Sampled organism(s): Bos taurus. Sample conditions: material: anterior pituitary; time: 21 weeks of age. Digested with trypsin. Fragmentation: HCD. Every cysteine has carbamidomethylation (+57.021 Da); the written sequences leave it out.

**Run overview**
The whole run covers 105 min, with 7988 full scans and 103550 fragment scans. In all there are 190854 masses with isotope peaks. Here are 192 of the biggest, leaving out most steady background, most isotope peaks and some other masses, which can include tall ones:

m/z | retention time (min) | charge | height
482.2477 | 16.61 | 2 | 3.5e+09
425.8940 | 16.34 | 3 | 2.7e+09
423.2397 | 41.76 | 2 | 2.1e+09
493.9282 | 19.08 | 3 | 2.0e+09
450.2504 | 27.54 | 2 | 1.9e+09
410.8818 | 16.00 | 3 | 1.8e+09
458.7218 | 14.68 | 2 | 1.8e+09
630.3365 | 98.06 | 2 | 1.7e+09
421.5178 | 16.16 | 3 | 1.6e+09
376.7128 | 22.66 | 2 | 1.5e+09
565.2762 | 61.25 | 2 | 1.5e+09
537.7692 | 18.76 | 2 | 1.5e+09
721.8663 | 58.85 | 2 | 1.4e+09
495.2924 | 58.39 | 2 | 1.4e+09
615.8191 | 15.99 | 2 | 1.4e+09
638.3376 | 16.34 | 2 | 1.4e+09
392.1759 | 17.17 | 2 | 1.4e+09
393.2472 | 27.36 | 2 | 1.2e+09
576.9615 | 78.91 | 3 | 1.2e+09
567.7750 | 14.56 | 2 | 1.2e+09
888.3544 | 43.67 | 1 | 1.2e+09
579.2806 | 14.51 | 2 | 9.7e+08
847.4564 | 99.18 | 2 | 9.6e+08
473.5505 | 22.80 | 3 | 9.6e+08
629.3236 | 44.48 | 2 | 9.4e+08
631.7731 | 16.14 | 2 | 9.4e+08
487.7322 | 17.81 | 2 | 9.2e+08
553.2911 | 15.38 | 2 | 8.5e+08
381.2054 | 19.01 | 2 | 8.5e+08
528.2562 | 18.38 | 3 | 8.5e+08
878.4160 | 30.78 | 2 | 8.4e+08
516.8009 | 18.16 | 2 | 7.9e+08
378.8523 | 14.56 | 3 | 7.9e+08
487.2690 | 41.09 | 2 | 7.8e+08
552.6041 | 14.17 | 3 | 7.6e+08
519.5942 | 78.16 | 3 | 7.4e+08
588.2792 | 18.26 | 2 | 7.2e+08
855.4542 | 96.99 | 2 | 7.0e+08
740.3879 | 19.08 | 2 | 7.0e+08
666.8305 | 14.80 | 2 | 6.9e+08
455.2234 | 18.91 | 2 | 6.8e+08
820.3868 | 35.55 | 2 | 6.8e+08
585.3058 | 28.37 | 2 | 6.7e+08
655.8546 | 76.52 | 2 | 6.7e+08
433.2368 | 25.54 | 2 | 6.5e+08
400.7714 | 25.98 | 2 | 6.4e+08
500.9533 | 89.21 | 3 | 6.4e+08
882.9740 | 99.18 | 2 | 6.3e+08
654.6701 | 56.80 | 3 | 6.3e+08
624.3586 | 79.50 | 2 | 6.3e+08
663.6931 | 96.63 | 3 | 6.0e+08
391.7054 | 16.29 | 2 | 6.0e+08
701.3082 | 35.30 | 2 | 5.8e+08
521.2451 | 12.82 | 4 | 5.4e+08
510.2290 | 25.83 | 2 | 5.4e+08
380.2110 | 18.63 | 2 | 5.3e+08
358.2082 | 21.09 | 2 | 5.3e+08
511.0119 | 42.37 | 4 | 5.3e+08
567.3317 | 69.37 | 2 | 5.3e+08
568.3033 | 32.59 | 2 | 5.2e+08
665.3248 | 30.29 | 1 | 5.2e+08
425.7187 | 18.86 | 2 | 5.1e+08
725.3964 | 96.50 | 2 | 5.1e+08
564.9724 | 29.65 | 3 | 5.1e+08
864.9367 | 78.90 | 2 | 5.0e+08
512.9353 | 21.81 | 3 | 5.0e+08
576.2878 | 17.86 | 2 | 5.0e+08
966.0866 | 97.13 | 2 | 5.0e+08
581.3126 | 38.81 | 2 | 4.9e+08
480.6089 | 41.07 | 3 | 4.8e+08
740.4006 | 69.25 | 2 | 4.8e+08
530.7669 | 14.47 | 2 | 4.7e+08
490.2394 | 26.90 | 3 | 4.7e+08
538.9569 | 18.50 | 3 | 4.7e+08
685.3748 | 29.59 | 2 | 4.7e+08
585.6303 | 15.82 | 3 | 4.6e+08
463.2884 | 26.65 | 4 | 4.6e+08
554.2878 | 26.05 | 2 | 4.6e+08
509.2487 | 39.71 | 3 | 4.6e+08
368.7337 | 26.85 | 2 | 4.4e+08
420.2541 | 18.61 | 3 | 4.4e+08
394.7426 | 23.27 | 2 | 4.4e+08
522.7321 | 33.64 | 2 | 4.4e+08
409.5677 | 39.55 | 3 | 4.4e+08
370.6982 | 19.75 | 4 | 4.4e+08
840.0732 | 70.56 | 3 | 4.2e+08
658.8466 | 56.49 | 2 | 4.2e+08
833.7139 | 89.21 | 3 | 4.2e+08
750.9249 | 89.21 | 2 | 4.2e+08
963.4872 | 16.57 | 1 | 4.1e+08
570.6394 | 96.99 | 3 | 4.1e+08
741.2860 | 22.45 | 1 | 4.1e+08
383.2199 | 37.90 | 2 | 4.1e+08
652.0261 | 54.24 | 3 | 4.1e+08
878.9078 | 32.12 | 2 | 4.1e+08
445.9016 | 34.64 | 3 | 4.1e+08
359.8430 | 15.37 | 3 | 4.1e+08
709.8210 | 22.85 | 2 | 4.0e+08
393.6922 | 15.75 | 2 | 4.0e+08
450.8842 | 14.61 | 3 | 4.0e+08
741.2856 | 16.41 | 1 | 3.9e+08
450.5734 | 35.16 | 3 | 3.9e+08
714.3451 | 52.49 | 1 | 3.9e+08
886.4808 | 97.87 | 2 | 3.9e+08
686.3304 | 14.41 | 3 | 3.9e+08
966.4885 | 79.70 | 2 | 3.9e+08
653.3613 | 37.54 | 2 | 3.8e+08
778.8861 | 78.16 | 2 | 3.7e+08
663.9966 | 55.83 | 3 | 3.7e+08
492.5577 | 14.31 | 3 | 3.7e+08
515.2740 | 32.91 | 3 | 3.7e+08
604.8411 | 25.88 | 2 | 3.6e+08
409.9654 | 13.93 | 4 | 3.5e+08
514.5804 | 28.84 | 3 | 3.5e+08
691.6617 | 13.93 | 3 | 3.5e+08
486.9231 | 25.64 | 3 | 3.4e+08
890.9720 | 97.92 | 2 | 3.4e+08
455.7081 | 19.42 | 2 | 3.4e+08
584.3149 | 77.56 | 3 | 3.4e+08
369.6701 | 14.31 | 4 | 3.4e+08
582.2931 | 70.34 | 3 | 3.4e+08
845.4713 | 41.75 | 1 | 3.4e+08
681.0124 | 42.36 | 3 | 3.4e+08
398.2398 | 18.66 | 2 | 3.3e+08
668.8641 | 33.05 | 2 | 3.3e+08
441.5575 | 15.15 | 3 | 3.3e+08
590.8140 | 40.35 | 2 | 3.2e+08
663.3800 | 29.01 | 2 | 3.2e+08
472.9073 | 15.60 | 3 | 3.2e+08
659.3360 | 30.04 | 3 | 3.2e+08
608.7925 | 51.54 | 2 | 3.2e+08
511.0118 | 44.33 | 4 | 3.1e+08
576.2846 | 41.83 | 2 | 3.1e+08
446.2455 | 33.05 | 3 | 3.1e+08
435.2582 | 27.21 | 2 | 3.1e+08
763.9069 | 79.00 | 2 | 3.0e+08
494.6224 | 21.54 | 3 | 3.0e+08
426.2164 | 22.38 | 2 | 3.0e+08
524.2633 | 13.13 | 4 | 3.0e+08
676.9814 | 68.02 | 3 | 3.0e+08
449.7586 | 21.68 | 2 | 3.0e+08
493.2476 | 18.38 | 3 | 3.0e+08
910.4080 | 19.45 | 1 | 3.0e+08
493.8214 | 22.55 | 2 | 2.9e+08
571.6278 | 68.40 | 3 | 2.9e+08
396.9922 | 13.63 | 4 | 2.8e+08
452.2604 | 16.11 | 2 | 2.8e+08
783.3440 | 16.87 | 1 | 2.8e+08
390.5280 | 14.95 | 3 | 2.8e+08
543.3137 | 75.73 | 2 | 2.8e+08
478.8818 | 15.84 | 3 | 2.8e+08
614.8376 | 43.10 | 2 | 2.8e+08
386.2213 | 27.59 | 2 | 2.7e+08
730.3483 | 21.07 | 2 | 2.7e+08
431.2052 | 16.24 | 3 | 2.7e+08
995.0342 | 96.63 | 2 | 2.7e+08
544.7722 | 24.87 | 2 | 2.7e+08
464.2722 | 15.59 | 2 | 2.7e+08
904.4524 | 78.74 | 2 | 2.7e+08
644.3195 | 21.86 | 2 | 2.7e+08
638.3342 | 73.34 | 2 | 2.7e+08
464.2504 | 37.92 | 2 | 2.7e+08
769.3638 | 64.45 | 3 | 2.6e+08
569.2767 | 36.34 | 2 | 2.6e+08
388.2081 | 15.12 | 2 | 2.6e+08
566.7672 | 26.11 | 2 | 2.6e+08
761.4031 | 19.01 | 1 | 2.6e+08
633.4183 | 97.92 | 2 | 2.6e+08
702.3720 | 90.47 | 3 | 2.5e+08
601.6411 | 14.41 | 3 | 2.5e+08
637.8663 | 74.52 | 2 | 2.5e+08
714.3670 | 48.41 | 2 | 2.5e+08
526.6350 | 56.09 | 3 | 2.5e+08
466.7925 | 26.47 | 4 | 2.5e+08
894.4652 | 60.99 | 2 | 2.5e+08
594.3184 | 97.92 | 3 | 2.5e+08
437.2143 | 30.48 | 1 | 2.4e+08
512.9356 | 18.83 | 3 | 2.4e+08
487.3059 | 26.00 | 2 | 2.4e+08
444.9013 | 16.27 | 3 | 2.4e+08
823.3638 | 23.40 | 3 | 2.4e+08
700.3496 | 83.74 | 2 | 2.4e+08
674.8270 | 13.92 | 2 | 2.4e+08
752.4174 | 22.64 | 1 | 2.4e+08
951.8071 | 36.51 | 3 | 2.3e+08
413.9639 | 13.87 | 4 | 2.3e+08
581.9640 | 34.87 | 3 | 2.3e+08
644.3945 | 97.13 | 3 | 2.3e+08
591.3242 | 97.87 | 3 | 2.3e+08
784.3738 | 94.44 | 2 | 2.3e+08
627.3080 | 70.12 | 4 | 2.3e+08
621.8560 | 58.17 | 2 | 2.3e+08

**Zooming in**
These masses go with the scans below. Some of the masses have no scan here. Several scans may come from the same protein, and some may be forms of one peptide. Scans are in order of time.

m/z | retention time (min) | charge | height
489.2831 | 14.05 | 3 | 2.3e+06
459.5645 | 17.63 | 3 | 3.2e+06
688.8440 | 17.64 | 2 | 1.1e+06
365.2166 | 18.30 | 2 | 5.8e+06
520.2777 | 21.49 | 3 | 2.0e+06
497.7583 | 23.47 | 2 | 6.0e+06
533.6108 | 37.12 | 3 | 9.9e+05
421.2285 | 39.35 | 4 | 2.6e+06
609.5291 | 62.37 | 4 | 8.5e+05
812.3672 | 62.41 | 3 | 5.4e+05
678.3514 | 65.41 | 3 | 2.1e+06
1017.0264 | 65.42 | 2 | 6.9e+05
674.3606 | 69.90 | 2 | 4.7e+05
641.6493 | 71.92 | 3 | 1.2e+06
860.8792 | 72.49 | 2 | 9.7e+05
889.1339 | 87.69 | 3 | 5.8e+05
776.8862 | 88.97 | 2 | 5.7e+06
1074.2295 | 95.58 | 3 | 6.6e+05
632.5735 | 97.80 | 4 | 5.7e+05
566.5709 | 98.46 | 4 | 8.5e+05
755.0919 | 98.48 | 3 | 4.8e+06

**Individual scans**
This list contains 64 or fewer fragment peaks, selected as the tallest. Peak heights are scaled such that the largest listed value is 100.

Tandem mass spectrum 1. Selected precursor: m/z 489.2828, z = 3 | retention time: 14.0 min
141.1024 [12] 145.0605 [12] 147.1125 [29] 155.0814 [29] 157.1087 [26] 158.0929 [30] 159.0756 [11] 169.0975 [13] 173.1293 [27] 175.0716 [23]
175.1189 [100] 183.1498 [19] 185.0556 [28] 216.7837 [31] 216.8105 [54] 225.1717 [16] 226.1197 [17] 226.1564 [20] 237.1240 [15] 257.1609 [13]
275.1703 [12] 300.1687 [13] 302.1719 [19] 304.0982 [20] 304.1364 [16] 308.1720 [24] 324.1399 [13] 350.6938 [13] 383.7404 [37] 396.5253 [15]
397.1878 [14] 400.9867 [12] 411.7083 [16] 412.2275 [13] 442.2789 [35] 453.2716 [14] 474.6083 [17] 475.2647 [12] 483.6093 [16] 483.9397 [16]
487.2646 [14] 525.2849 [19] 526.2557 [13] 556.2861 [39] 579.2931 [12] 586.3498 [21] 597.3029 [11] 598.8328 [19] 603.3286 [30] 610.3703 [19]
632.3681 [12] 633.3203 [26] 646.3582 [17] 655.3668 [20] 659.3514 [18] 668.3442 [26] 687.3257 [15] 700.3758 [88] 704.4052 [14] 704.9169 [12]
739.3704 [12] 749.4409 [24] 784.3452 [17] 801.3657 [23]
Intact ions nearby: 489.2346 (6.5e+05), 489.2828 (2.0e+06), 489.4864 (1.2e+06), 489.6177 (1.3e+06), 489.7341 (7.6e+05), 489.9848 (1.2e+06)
Proposed sequence: RLATPARPGATQAR 0.99
From: Gelsolin (GSN, F1N1I6)
Annotation: y1-H2O+ = 157.1087; y1-NH3+ = 158.0929; y1+ = 175.1189; internal-PGA = 226.1197; y7++ = 350.6938; b7++ = 383.7404; b4+ = 442.2789; y4+ = 475.2647; precursor-NH3+++ = 483.6093; precursor-NH3+++ M+1 = 483.9397; y12++ = 598.8328; y6+ = 603.3286; b6+ = 610.3703; b13++ = 646.3582; y13++ = 655.3668; y7+ = 700.3758; b7-NH3+ = 749.4409

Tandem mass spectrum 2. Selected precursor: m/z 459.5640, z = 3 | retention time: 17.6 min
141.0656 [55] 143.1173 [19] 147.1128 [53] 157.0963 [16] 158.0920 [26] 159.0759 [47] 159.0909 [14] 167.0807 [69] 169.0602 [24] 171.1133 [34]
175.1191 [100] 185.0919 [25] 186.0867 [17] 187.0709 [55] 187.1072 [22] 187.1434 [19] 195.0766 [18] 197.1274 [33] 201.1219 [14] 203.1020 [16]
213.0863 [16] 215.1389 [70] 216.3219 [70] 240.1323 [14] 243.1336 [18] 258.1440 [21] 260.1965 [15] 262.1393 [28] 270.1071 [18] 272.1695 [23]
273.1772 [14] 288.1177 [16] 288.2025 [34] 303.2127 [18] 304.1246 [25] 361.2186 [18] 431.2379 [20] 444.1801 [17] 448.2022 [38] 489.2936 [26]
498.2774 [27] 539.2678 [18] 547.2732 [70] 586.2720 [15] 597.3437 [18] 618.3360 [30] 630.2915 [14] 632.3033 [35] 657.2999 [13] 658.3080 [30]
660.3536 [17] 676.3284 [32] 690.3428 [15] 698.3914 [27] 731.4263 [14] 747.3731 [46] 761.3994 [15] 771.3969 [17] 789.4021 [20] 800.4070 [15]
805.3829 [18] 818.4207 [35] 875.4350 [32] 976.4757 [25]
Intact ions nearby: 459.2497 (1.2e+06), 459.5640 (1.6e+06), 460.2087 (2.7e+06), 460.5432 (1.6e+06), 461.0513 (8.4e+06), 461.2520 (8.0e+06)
Proposed sequence: LGETTQEEWKR 0.99
From: TRPM8 channel-associated factor 1 (TCAF1, A5PJN5)
Annotation: a2+ = 143.1173; y1-NH3+ = 158.0920; Imm-W = 159.0909; b2+ = 171.1133; y1+ = 175.1191; internal-GET-H2O = 270.1071; internal-GET = 288.1177; y2+ = 303.2127; y3+ = 489.2936; y8++ = 539.2678; y4+ = 618.3360; y10++ = 632.3033; y5+ = 747.3731; y6+ = 875.4350; y7+ = 976.4757
Looks chimeric with: VGTLVGEDK (2+, m/z 459.25): y1+ = 147.1128; b2+ = 157.0963; b3+ = 258.1440; y2+ = 262.1393; y4+ = 448.2022; y5+ = 547.2732; y6+ = 660.3536; y7+ = 761.3994; y8+ = 818.4207

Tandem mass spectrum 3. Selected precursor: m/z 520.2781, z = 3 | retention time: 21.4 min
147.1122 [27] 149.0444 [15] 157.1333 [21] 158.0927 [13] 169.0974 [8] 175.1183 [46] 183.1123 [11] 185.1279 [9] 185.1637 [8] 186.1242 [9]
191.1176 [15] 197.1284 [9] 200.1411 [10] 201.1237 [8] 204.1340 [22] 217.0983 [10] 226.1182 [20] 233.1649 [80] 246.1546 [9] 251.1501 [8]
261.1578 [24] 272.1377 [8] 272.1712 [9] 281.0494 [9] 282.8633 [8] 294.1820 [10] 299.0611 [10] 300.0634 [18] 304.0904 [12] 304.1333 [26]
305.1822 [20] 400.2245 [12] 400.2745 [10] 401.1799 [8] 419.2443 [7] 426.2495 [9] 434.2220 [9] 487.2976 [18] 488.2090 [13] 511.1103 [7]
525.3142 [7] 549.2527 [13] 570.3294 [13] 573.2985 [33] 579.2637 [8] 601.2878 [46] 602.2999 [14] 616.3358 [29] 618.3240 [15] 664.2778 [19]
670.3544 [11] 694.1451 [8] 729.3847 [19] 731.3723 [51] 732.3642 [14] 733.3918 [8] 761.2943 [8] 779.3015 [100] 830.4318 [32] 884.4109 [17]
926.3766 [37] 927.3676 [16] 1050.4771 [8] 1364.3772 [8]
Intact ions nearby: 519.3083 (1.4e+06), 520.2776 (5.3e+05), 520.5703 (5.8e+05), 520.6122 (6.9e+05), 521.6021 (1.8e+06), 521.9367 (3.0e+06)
Proposed sequence: RDESLKVDEQLAR 0.99
From: Annexin A3 (ANXA3, Q3SWX7)
Annotation: y1-NH3+ = 158.0927; y1+ = 175.1183; y2+ = 246.1546; b2+ = 272.1377; b3+ = 401.1799; y4+ = 487.2976; b4+ = 488.2090; a5+ = 573.2985; b5+ = 601.2878; y5+ = 616.3358; b6+ = 729.3847; y6+ = 731.3723; y7+ = 830.4318
Looks chimeric with: LFDDDETGK (2+, m/z 520.23): y1+ = 147.1122; y2+ = 204.1340; b2+ = 261.1578; y3+ = 305.1822; y4+ = 434.2220; y5+ = 549.2527; y6+ = 664.2778; y7+ = 779.3015; y8+ = 926.3766

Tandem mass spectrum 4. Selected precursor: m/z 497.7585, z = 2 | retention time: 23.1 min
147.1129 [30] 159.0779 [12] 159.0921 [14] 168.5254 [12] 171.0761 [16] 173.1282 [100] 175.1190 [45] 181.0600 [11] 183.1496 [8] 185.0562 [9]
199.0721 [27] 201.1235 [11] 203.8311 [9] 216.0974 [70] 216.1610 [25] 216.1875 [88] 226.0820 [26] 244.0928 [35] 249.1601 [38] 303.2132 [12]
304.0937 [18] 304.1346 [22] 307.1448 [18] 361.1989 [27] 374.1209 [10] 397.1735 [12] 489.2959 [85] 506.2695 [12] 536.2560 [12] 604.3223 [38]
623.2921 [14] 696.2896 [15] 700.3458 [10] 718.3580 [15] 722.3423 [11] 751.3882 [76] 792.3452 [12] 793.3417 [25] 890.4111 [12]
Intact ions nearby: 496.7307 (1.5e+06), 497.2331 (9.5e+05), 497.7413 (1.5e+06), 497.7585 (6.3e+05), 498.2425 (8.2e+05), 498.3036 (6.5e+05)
Proposed sequence: no peptide assigned

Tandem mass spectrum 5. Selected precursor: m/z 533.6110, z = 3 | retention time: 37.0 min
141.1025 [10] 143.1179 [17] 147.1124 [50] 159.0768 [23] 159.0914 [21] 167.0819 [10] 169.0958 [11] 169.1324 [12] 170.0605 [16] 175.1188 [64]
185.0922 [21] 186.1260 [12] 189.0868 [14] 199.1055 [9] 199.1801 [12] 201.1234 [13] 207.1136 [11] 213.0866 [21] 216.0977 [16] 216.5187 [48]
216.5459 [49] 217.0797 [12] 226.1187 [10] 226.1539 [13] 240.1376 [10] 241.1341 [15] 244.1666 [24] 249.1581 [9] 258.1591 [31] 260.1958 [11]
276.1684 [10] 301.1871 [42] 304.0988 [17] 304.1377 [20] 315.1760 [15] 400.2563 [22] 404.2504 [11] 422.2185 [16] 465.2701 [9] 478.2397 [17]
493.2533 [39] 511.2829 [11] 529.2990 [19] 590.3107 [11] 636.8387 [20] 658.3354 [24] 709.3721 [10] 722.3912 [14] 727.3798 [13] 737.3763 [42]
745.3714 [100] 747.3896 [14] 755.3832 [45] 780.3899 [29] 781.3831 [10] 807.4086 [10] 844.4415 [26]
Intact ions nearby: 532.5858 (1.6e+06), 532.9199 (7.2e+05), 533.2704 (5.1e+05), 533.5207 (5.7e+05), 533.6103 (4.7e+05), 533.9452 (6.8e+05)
Proposed sequence: EGPRAPFVSEEVGPK 0.99
From: MAP kinase-activating death domain protein (MADD, A0AAA9S140)
Annotation: internal-AP-CO = 141.1025; y1+ = 147.1124; a2+ = 159.0768; internal-AP = 169.0958; internal-SE-CO = 189.0868; internal-SE = 217.0797; y2-H2O+ = 226.1539; y2+ = 244.1666; y3+ = 301.1871; y4+ = 400.2563; b4-H2O+ = 422.2185; b5-H2O+ = 493.2533; y5-H2O+ = 511.2829; y5+ = 529.2990; b6-H2O+ = 590.3107; y6+ = 658.3354; b7-H2O+ = 737.3763; y7+ = 745.3714; b7+ = 755.3832; y8+ = 844.4415

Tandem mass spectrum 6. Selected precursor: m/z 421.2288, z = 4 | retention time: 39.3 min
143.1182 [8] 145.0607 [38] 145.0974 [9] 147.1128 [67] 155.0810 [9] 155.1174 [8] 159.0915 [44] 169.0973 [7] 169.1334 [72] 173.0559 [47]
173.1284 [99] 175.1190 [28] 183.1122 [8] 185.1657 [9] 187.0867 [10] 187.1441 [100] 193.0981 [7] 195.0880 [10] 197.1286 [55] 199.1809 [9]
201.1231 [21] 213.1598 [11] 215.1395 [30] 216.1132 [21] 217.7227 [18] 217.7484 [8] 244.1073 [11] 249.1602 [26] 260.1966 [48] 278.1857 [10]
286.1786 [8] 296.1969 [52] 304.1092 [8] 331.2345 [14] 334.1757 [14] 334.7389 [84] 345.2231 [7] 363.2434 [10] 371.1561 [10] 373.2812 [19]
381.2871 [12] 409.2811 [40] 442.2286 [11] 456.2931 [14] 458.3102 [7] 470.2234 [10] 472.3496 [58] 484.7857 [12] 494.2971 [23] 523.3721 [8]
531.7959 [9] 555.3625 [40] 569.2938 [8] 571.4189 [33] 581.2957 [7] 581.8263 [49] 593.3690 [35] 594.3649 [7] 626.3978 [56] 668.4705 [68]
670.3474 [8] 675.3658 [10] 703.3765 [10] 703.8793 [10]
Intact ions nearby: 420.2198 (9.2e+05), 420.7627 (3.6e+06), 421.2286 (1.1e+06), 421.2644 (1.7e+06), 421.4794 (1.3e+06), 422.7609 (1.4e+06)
Proposed sequence: IYGWGHNELRPIAR 0.90
From: alpha-1,2-Mannosidase (MAN1A2, E1BI49)
Annotation: Imm-W = 159.0915; y1+ = 175.1190; a2+ = 249.1602; b3+ = 334.1757; y6++ = 363.2434; y4+ = 456.2931; y8++ = 484.7857; y10++ = 581.8263; y12++ = 703.3765; y12++ M+1 = 703.8793
Looks chimeric with: GDPVVILK (2+, m/z 420.76): y1+ = 147.1128; b2+ = 173.0559; y2+ = 260.1966; y3+ = 373.2812; y4+ = 472.3496; y5+ = 571.4189; y6+ = 668.4705

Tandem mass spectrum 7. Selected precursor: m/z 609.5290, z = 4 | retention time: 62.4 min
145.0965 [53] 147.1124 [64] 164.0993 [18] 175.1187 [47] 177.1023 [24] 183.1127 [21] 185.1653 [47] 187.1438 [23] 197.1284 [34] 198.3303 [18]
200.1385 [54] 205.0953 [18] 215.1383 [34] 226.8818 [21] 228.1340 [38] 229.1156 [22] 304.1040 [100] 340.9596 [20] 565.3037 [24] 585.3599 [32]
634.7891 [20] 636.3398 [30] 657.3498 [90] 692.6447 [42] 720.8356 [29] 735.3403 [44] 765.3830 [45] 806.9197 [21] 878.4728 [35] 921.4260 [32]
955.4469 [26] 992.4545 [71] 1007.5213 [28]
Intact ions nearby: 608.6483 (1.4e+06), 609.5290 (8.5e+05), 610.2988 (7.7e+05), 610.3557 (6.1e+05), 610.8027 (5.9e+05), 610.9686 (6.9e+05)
Proposed sequence: TADRQYMEGFNDELEAFKDR 0.90
From: Hsp90 co-chaperone Cdc37 (CDC37, Q5EAC6)
Annotation: a2+ = 145.0965; y1+ = 175.1187; y4+ = 565.3037; y5+ = 636.3398; y12++ = 720.8356; b6+ = 735.3403; y6+ = 765.3830; y7+ = 878.4728; y8+ = 1007.5213

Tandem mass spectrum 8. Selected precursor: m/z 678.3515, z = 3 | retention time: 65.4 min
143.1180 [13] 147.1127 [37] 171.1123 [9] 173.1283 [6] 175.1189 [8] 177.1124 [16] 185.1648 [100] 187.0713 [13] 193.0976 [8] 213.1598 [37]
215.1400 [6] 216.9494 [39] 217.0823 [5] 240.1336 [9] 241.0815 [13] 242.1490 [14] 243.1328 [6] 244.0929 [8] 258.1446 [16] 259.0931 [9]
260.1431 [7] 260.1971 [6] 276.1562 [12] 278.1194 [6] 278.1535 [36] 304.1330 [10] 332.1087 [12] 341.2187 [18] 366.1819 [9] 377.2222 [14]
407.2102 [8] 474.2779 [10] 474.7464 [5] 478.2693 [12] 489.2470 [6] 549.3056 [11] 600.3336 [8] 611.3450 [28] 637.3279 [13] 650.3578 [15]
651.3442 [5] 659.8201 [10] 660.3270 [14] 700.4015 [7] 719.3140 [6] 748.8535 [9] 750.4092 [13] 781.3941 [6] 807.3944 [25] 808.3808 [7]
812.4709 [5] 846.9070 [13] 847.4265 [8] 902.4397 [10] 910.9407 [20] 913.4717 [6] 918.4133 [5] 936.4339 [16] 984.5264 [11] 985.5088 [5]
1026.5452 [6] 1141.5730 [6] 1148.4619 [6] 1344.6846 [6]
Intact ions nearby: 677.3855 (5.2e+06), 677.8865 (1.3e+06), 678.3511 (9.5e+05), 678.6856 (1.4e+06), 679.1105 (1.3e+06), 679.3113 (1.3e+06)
Proposed sequence: VLQMLRENLEEEATVMK 0.99
From: NADH dehydrogenase [ubiquinone] 1 alpha subcomplex subunit 13 (NDUFA13, Q95KV7)
Annotation: y1+ = 147.1127; a2+ = 185.1648; b2+ = 213.1598; internal-LE-CO = 215.1400; internal-EE-H2O = 241.0815; internal-LQ = 242.1490; internal-LE = 243.1328; internal-EN = 244.0929; internal-EE = 259.0931; y2-H2O+ = 260.1431; y2+ = 278.1535; b3+ = 341.2187; y3+ = 377.2222; y4+ = 478.2693; y5+ = 549.3056; y13++ = 781.3941; y7+ = 807.3944; y15-NH3++ = 902.4397; y15++ = 910.9407; y8+ = 936.4339; b8+ = 984.5264
Looks chimeric with: SEDLYLYLGER (2+, m/z 679.34): y1+ = 175.1189; b2+ = 217.0823; b3+ = 332.1087; y5+ = 637.3279; y6+ = 750.4092; y7+ = 913.4717

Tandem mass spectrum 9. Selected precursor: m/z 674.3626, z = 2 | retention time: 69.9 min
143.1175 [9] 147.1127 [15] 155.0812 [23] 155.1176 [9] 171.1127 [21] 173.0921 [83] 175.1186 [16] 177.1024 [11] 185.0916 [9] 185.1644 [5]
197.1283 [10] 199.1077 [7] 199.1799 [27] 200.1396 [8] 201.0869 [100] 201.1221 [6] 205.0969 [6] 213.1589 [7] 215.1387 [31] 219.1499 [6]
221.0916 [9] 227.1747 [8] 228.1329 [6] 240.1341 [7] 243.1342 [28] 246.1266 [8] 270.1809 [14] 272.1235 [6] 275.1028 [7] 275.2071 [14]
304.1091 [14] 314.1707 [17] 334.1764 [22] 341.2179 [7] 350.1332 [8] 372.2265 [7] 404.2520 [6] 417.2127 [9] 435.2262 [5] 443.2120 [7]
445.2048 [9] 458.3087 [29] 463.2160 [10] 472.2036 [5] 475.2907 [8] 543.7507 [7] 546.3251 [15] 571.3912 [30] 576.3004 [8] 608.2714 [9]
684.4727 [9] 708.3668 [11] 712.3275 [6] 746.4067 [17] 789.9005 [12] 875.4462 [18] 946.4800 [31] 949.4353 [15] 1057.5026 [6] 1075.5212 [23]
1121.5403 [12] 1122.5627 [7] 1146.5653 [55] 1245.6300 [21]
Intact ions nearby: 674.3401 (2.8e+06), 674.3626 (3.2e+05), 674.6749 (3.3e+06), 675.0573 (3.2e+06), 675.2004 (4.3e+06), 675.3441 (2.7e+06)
Proposed sequence: unassigned
Several fragments fit a peptide of similar m/z: AELEYGLVAEAEAEAAEKK (3+, m/z 674.34): y1+ = 147.1127; b2+ = 201.0869; y2+ = 275.2071; b3+ = 314.1707; y3+ = 404.2520; b4+ = 443.2120; y4+ = 475.2907; y5+ = 546.3251; y7+ = 746.4067; b8+ = 875.4462; y9+ = 946.4800; y10+ = 1075.5212; b11+ = 1146.5653; y12+ = 1245.6300

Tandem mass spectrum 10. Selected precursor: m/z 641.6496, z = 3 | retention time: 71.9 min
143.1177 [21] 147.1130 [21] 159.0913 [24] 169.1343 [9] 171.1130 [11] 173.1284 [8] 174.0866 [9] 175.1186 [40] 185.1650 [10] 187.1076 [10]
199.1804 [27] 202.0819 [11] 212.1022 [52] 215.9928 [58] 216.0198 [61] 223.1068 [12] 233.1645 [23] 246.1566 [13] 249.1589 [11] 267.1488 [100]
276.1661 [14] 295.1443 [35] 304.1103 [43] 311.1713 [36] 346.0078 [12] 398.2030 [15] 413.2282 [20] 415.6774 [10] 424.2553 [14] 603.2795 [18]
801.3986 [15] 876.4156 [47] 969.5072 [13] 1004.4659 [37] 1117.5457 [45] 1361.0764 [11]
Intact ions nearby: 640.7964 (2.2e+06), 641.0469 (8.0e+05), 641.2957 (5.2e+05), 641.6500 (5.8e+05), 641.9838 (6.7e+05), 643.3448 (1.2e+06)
Proposed sequence: FFNSPNVLQGFQMHTR 0.90
From: MAP kinase-activating death domain protein (MADD, A0AAA9S140)
Annotation: y1+ = 175.1186; a2+ = 267.1488; y2+ = 276.1661; b2+ = 295.1443; internal-PNV = 311.1713; internal-SPNV = 398.2030; y3+ = 413.2282; internal-PNVL = 424.2553; y7+ = 876.4156; y8+ = 1004.4659; y9+ = 1117.5457

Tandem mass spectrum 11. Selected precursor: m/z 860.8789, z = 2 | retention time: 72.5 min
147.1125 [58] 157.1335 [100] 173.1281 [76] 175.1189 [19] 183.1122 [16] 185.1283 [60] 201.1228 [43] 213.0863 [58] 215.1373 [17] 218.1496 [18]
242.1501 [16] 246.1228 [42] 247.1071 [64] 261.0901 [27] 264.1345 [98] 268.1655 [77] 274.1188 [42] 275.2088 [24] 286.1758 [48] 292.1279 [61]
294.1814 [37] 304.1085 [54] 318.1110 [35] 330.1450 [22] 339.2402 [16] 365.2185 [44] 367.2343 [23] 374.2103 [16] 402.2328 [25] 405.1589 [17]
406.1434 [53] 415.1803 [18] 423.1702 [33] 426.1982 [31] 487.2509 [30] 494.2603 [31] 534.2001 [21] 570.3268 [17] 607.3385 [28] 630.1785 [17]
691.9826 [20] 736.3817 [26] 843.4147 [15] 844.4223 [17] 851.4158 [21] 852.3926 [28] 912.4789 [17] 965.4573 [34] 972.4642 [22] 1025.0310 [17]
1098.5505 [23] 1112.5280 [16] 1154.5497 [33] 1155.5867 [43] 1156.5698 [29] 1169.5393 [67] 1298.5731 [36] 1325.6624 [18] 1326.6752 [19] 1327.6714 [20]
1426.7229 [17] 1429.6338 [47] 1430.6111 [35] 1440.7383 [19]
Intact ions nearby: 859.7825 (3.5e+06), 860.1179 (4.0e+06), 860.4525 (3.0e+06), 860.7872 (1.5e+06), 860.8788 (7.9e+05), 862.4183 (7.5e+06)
Proposed sequence: QYMEGFNDELEAFK 0.99
From: Hsp90 co-chaperone Cdc37 (CDC37, Q5EAC6)
Annotation: y1+ = 147.1125; a2+ = 264.1345; b2-H2O+ = 274.1188; b2+ = 292.1279; y2+ = 294.1814; internal-MEG = 318.1110; y3+ = 365.2185; b3-H2O+ = 405.1589; b3-NH3+ = 406.1434; b3+ = 423.1702; y4+ = 494.2603; b4-H2O+ = 534.2001; y5+ = 607.3385; y6+ = 736.3817; y7+ = 851.4158; y8+ = 965.4573; y9+ = 1112.5280; y10+ = 1169.5393; y11+ = 1298.5731; y12+ = 1429.6338

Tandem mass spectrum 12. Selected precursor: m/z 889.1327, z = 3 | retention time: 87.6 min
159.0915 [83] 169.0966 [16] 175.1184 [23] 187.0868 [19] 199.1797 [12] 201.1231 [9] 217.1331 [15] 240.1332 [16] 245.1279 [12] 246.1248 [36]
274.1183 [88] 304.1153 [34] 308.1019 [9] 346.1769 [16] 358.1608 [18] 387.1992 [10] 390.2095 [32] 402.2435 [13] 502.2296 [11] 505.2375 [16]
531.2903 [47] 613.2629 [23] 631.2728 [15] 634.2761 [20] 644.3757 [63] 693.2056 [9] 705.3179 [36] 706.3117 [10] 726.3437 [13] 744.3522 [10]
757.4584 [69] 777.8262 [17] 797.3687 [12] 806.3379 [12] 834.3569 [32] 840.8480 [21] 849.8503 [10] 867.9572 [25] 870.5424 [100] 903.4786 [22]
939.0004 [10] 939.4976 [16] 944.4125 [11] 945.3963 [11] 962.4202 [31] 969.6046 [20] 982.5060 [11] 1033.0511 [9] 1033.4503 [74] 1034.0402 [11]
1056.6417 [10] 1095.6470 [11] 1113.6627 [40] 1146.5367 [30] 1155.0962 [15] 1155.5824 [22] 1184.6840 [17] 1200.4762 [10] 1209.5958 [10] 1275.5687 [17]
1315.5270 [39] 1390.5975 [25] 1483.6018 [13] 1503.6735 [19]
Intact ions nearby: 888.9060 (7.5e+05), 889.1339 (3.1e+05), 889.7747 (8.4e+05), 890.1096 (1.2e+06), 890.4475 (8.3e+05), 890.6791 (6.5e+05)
Proposed sequence: GLWPFTSAAGGGGPEAAVAEQALVRPR 0.90
From: Tumor suppressor 2, mitochondrial calcium regulator (TUSC2, A0AAF6YGN5)
Annotation: Imm-W = 159.0915; y1+ = 175.1184; y18++ = 867.9572; y19++ = 903.4786; y20++ = 939.0004; y20++ M+1 = 939.4976; y21++ = 982.5060; y22++ = 1033.0511; y24++ = 1155.0962
Looks chimeric with: SWLDELAQEAEDGSAR (2+, m/z 888.91): b2+ = 274.1183; b3+ = 387.1992; y4+ = 390.2095; b4+ = 502.2296; b5+ = 631.2728; y6+ = 634.2761; b6+ = 744.3522; y8+ = 834.3569; y10+ = 1033.4503; y11+ = 1146.5367; y12+ = 1275.5687; y13+ = 1390.5975; y14+ = 1503.6735

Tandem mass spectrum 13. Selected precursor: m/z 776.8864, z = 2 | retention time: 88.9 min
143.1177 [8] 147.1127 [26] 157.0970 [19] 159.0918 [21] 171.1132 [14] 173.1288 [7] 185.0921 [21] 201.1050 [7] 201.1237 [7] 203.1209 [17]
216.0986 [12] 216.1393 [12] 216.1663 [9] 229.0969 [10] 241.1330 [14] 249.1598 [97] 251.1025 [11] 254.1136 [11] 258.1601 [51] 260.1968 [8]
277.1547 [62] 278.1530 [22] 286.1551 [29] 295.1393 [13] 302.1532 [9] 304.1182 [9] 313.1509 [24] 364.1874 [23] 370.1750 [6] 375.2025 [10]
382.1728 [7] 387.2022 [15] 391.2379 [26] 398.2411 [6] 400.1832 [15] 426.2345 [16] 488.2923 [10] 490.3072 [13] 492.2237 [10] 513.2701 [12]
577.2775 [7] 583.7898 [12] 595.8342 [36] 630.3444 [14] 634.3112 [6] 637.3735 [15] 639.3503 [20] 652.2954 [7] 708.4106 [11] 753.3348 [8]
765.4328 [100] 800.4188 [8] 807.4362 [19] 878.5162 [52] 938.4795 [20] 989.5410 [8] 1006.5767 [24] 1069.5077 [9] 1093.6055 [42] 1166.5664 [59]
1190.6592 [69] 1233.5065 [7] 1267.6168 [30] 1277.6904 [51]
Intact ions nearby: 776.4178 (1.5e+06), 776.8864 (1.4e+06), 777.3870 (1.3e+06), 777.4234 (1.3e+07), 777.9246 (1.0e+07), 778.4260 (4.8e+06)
Proposed sequence: WVTPMMGELYGLR 0.90
From: NADH dehydrogenase [ubiquinone] 1 alpha subcomplex subunit 13 (NDUFA13, Q95KV7)
Annotation: Imm-W = 159.0918; a2+ = 258.1601; b2+ = 286.1551; b3+ = 387.2022; y10++ = 583.7898; y11++ = 634.3112; y7+ = 807.4362; y8+ = 938.4795; y9+ = 1069.5077; y10+ = 1166.5664; y11+ = 1267.6168

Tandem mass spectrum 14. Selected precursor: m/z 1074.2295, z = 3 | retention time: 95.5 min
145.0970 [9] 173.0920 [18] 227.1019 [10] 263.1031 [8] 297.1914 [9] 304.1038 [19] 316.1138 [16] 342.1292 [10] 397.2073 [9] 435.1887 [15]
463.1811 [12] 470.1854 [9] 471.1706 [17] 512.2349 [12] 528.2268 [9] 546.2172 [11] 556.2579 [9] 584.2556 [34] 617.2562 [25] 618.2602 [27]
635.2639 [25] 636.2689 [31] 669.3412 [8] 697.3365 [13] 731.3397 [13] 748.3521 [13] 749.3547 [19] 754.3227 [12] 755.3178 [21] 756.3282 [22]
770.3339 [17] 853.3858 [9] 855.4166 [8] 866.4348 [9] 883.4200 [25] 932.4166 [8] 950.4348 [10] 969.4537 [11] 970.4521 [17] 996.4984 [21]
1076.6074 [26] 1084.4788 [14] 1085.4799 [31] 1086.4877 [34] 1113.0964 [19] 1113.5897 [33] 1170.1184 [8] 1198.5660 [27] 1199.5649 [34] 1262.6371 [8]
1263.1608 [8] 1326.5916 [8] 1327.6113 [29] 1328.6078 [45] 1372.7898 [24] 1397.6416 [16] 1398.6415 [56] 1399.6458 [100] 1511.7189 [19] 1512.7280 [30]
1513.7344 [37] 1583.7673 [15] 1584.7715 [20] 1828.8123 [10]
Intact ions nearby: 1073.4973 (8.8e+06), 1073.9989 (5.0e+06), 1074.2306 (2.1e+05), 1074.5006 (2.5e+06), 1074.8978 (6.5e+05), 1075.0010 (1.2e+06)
Proposed sequence: IPEDEIWLPEPESVDVPAKPITTTFLQR 0.60
From: Amine oxidase [flavin-containing] B (MAOB, P56560), if the peptide is right
Annotation: a5+ = 556.2579; b5+ = 584.2556; a6+ = 669.3412; b6+ = 697.3365; a7+ = 855.4166; b7+ = 883.4200; b8+ = 996.4984; y9+ = 1076.6074; y20++ = 1113.0964; y20++ M+1 = 1113.5897; y12+ = 1372.7898
Looks chimeric with: TAFDEAIAELDTLNEDSYK (2+, m/z 1073.00): b2+ = 173.0920; y3+ = 397.2073; b4+ = 435.1887; y4+ = 512.2349; b6+ = 635.2639; b7+ = 748.3521; y6+ = 755.3178; y8+ = 969.4537; y9+ = 1084.4788; y12+ = 1397.6416

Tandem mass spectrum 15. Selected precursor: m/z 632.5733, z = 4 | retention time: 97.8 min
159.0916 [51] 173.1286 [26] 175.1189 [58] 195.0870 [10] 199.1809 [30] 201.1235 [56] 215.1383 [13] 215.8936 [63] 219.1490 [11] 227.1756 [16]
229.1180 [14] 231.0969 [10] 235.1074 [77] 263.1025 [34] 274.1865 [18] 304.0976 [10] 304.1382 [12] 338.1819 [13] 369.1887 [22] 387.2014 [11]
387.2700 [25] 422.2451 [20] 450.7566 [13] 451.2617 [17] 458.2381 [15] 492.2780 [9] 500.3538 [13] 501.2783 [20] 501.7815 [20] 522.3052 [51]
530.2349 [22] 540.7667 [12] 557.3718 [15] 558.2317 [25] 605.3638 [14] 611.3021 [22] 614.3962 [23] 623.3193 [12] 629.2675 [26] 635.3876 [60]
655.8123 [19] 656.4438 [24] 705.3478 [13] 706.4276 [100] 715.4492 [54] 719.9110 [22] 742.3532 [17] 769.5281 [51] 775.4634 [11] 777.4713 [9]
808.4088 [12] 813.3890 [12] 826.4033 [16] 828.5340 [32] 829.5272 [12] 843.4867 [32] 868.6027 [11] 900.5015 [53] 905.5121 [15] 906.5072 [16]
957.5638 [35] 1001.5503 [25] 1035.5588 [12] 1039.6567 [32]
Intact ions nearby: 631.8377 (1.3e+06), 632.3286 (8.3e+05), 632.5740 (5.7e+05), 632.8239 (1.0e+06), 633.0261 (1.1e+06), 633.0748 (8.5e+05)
Proposed sequence: VFGLNTLMEIVTEAGPGSGEGHRR 0.60
From: MAP kinase-activating death domain protein (MADD, A0AAA9S140), if the peptide is right
Annotation: y1+ = 175.1189; a2+ = 219.1490; y11++ = 540.7667; y13++ = 655.8123; y14++ = 705.3478; y16++ = 826.4033
Looks chimeric with: LLGNVLVVVLAR (2+, m/z 633.42): b2+ = 227.1756; y5+ = 557.3718; y6+ = 656.4438; y7+ = 769.5281; y10+ = 1039.6567

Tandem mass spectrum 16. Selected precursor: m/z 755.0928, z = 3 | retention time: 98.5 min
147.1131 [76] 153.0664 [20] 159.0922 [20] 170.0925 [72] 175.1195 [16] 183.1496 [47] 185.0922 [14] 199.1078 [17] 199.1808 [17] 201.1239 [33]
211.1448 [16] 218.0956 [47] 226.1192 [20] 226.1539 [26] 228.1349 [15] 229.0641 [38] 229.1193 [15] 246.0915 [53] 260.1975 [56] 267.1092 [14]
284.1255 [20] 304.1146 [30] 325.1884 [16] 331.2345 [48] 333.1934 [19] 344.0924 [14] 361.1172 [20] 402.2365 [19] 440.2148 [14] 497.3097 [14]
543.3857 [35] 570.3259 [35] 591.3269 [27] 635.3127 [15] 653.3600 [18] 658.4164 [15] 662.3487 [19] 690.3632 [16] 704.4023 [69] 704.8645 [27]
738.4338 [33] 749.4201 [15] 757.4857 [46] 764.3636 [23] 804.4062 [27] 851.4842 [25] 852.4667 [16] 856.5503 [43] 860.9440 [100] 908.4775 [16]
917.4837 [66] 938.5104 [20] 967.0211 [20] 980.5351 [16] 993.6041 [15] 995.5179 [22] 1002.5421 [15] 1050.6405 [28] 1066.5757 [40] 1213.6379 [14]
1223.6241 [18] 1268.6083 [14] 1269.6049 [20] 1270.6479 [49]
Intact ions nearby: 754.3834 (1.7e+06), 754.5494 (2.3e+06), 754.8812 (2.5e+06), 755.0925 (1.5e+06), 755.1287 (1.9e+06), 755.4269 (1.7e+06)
Proposed sequence: RSLYALFSQFGHVVDIVALK 0.99
From: U1 small nuclear ribonucleoprotein A (SNRPB2, G5E5Y0)
Annotation: y1+ = 147.1131; internal-SL = 201.1239; internal-DI = 229.1193; y2+ = 260.1975; y3+ = 331.2345; y9++ = 497.3097; y5+ = 543.3857; b5+ = 591.3269; y6+ = 658.4164; b6+ = 704.4023; precursor-NH3+++ = 749.4201; y7+ = 757.4857; b7+ = 851.4842; y8+ = 856.5503; b15++ = 860.9440; b16-H2O++ = 908.4775; b16++ = 917.4837; b8+ = 938.5104; b17++ = 967.0211; y9+ = 993.6041; b18++ = 1002.5421; y10+ = 1050.6405; b9+ = 1066.5757; b10+ = 1213.6379; b11+ = 1270.6479

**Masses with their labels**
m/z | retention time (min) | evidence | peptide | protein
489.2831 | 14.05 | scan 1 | RLATPARPGATQAR | GSN
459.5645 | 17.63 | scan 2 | LGETTQEEWKR | TCAF1
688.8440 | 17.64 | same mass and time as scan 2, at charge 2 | LGETTQEEWKR | TCAF1
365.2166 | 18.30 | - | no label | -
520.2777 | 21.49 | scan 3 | RDESLKVDEQLAR | ANXA3
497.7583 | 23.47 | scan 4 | no label | -
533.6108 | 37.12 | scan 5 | EGPRAPFVSEEVGPK | MADD
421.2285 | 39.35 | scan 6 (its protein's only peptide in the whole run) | IYGWGHNELRPIAR | MAN1A2 (rests on one peptide)
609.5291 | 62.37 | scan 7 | TADRQYMEGFNDELEAFKDR | CDC37
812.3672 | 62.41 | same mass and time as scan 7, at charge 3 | TADRQYMEGFNDELEAFKDR | CDC37
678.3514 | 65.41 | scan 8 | VLQMLRENLEEEATVMK | NDUFA13
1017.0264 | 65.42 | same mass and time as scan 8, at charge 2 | VLQMLRENLEEEATVMK | NDUFA13
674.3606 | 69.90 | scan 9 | no label | -
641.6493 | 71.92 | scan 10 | FFNSPNVLQGFQMHTR | MADD
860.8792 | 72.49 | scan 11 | QYMEGFNDELEAFK | CDC37
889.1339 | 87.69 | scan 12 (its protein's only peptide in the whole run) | GLWPFTSAAGGGGPEAAVAEQALVRPR | TUSC2 (rests on one peptide)
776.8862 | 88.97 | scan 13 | WVTPMMGELYGLR | NDUFA13
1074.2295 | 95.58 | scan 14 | IPEDEIWLPEPESVDVPAKPITTTFLQR (uncertain) | MAOB, if the peptide is right
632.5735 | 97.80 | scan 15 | VFGLNTLMEIVTEAGPGSGEGHRR (uncertain) | MADD, if the peptide is right
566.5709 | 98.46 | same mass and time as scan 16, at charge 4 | RSLYALFSQFGHVVDIVALK | SNRPB2
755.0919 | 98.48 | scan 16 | RSLYALFSQFGHVVDIVALK | SNRPB2

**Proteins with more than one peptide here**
- Scans 5 and 10: 2 peptides of MAP kinase-activating death domain protein (MADD, A0AAA9S140). These scans cover residues 120-134 and 496-511 of its 1606 residues. Scan 15 may belong here too.
- Scans 7 and 11: 2 peptides of Hsp90 co-chaperone Cdc37 (CDC37, Q5EAC6). These scans cover residues 245-264 of its 380 residues.
- Scans 8 and 13: 2 peptides of NADH dehydrogenase [ubiquinone] 1 alpha subcomplex subunit 13 (NDUFA13, Q95KV7). These scans cover residues 83-99 and 116-128 of its 144 residues.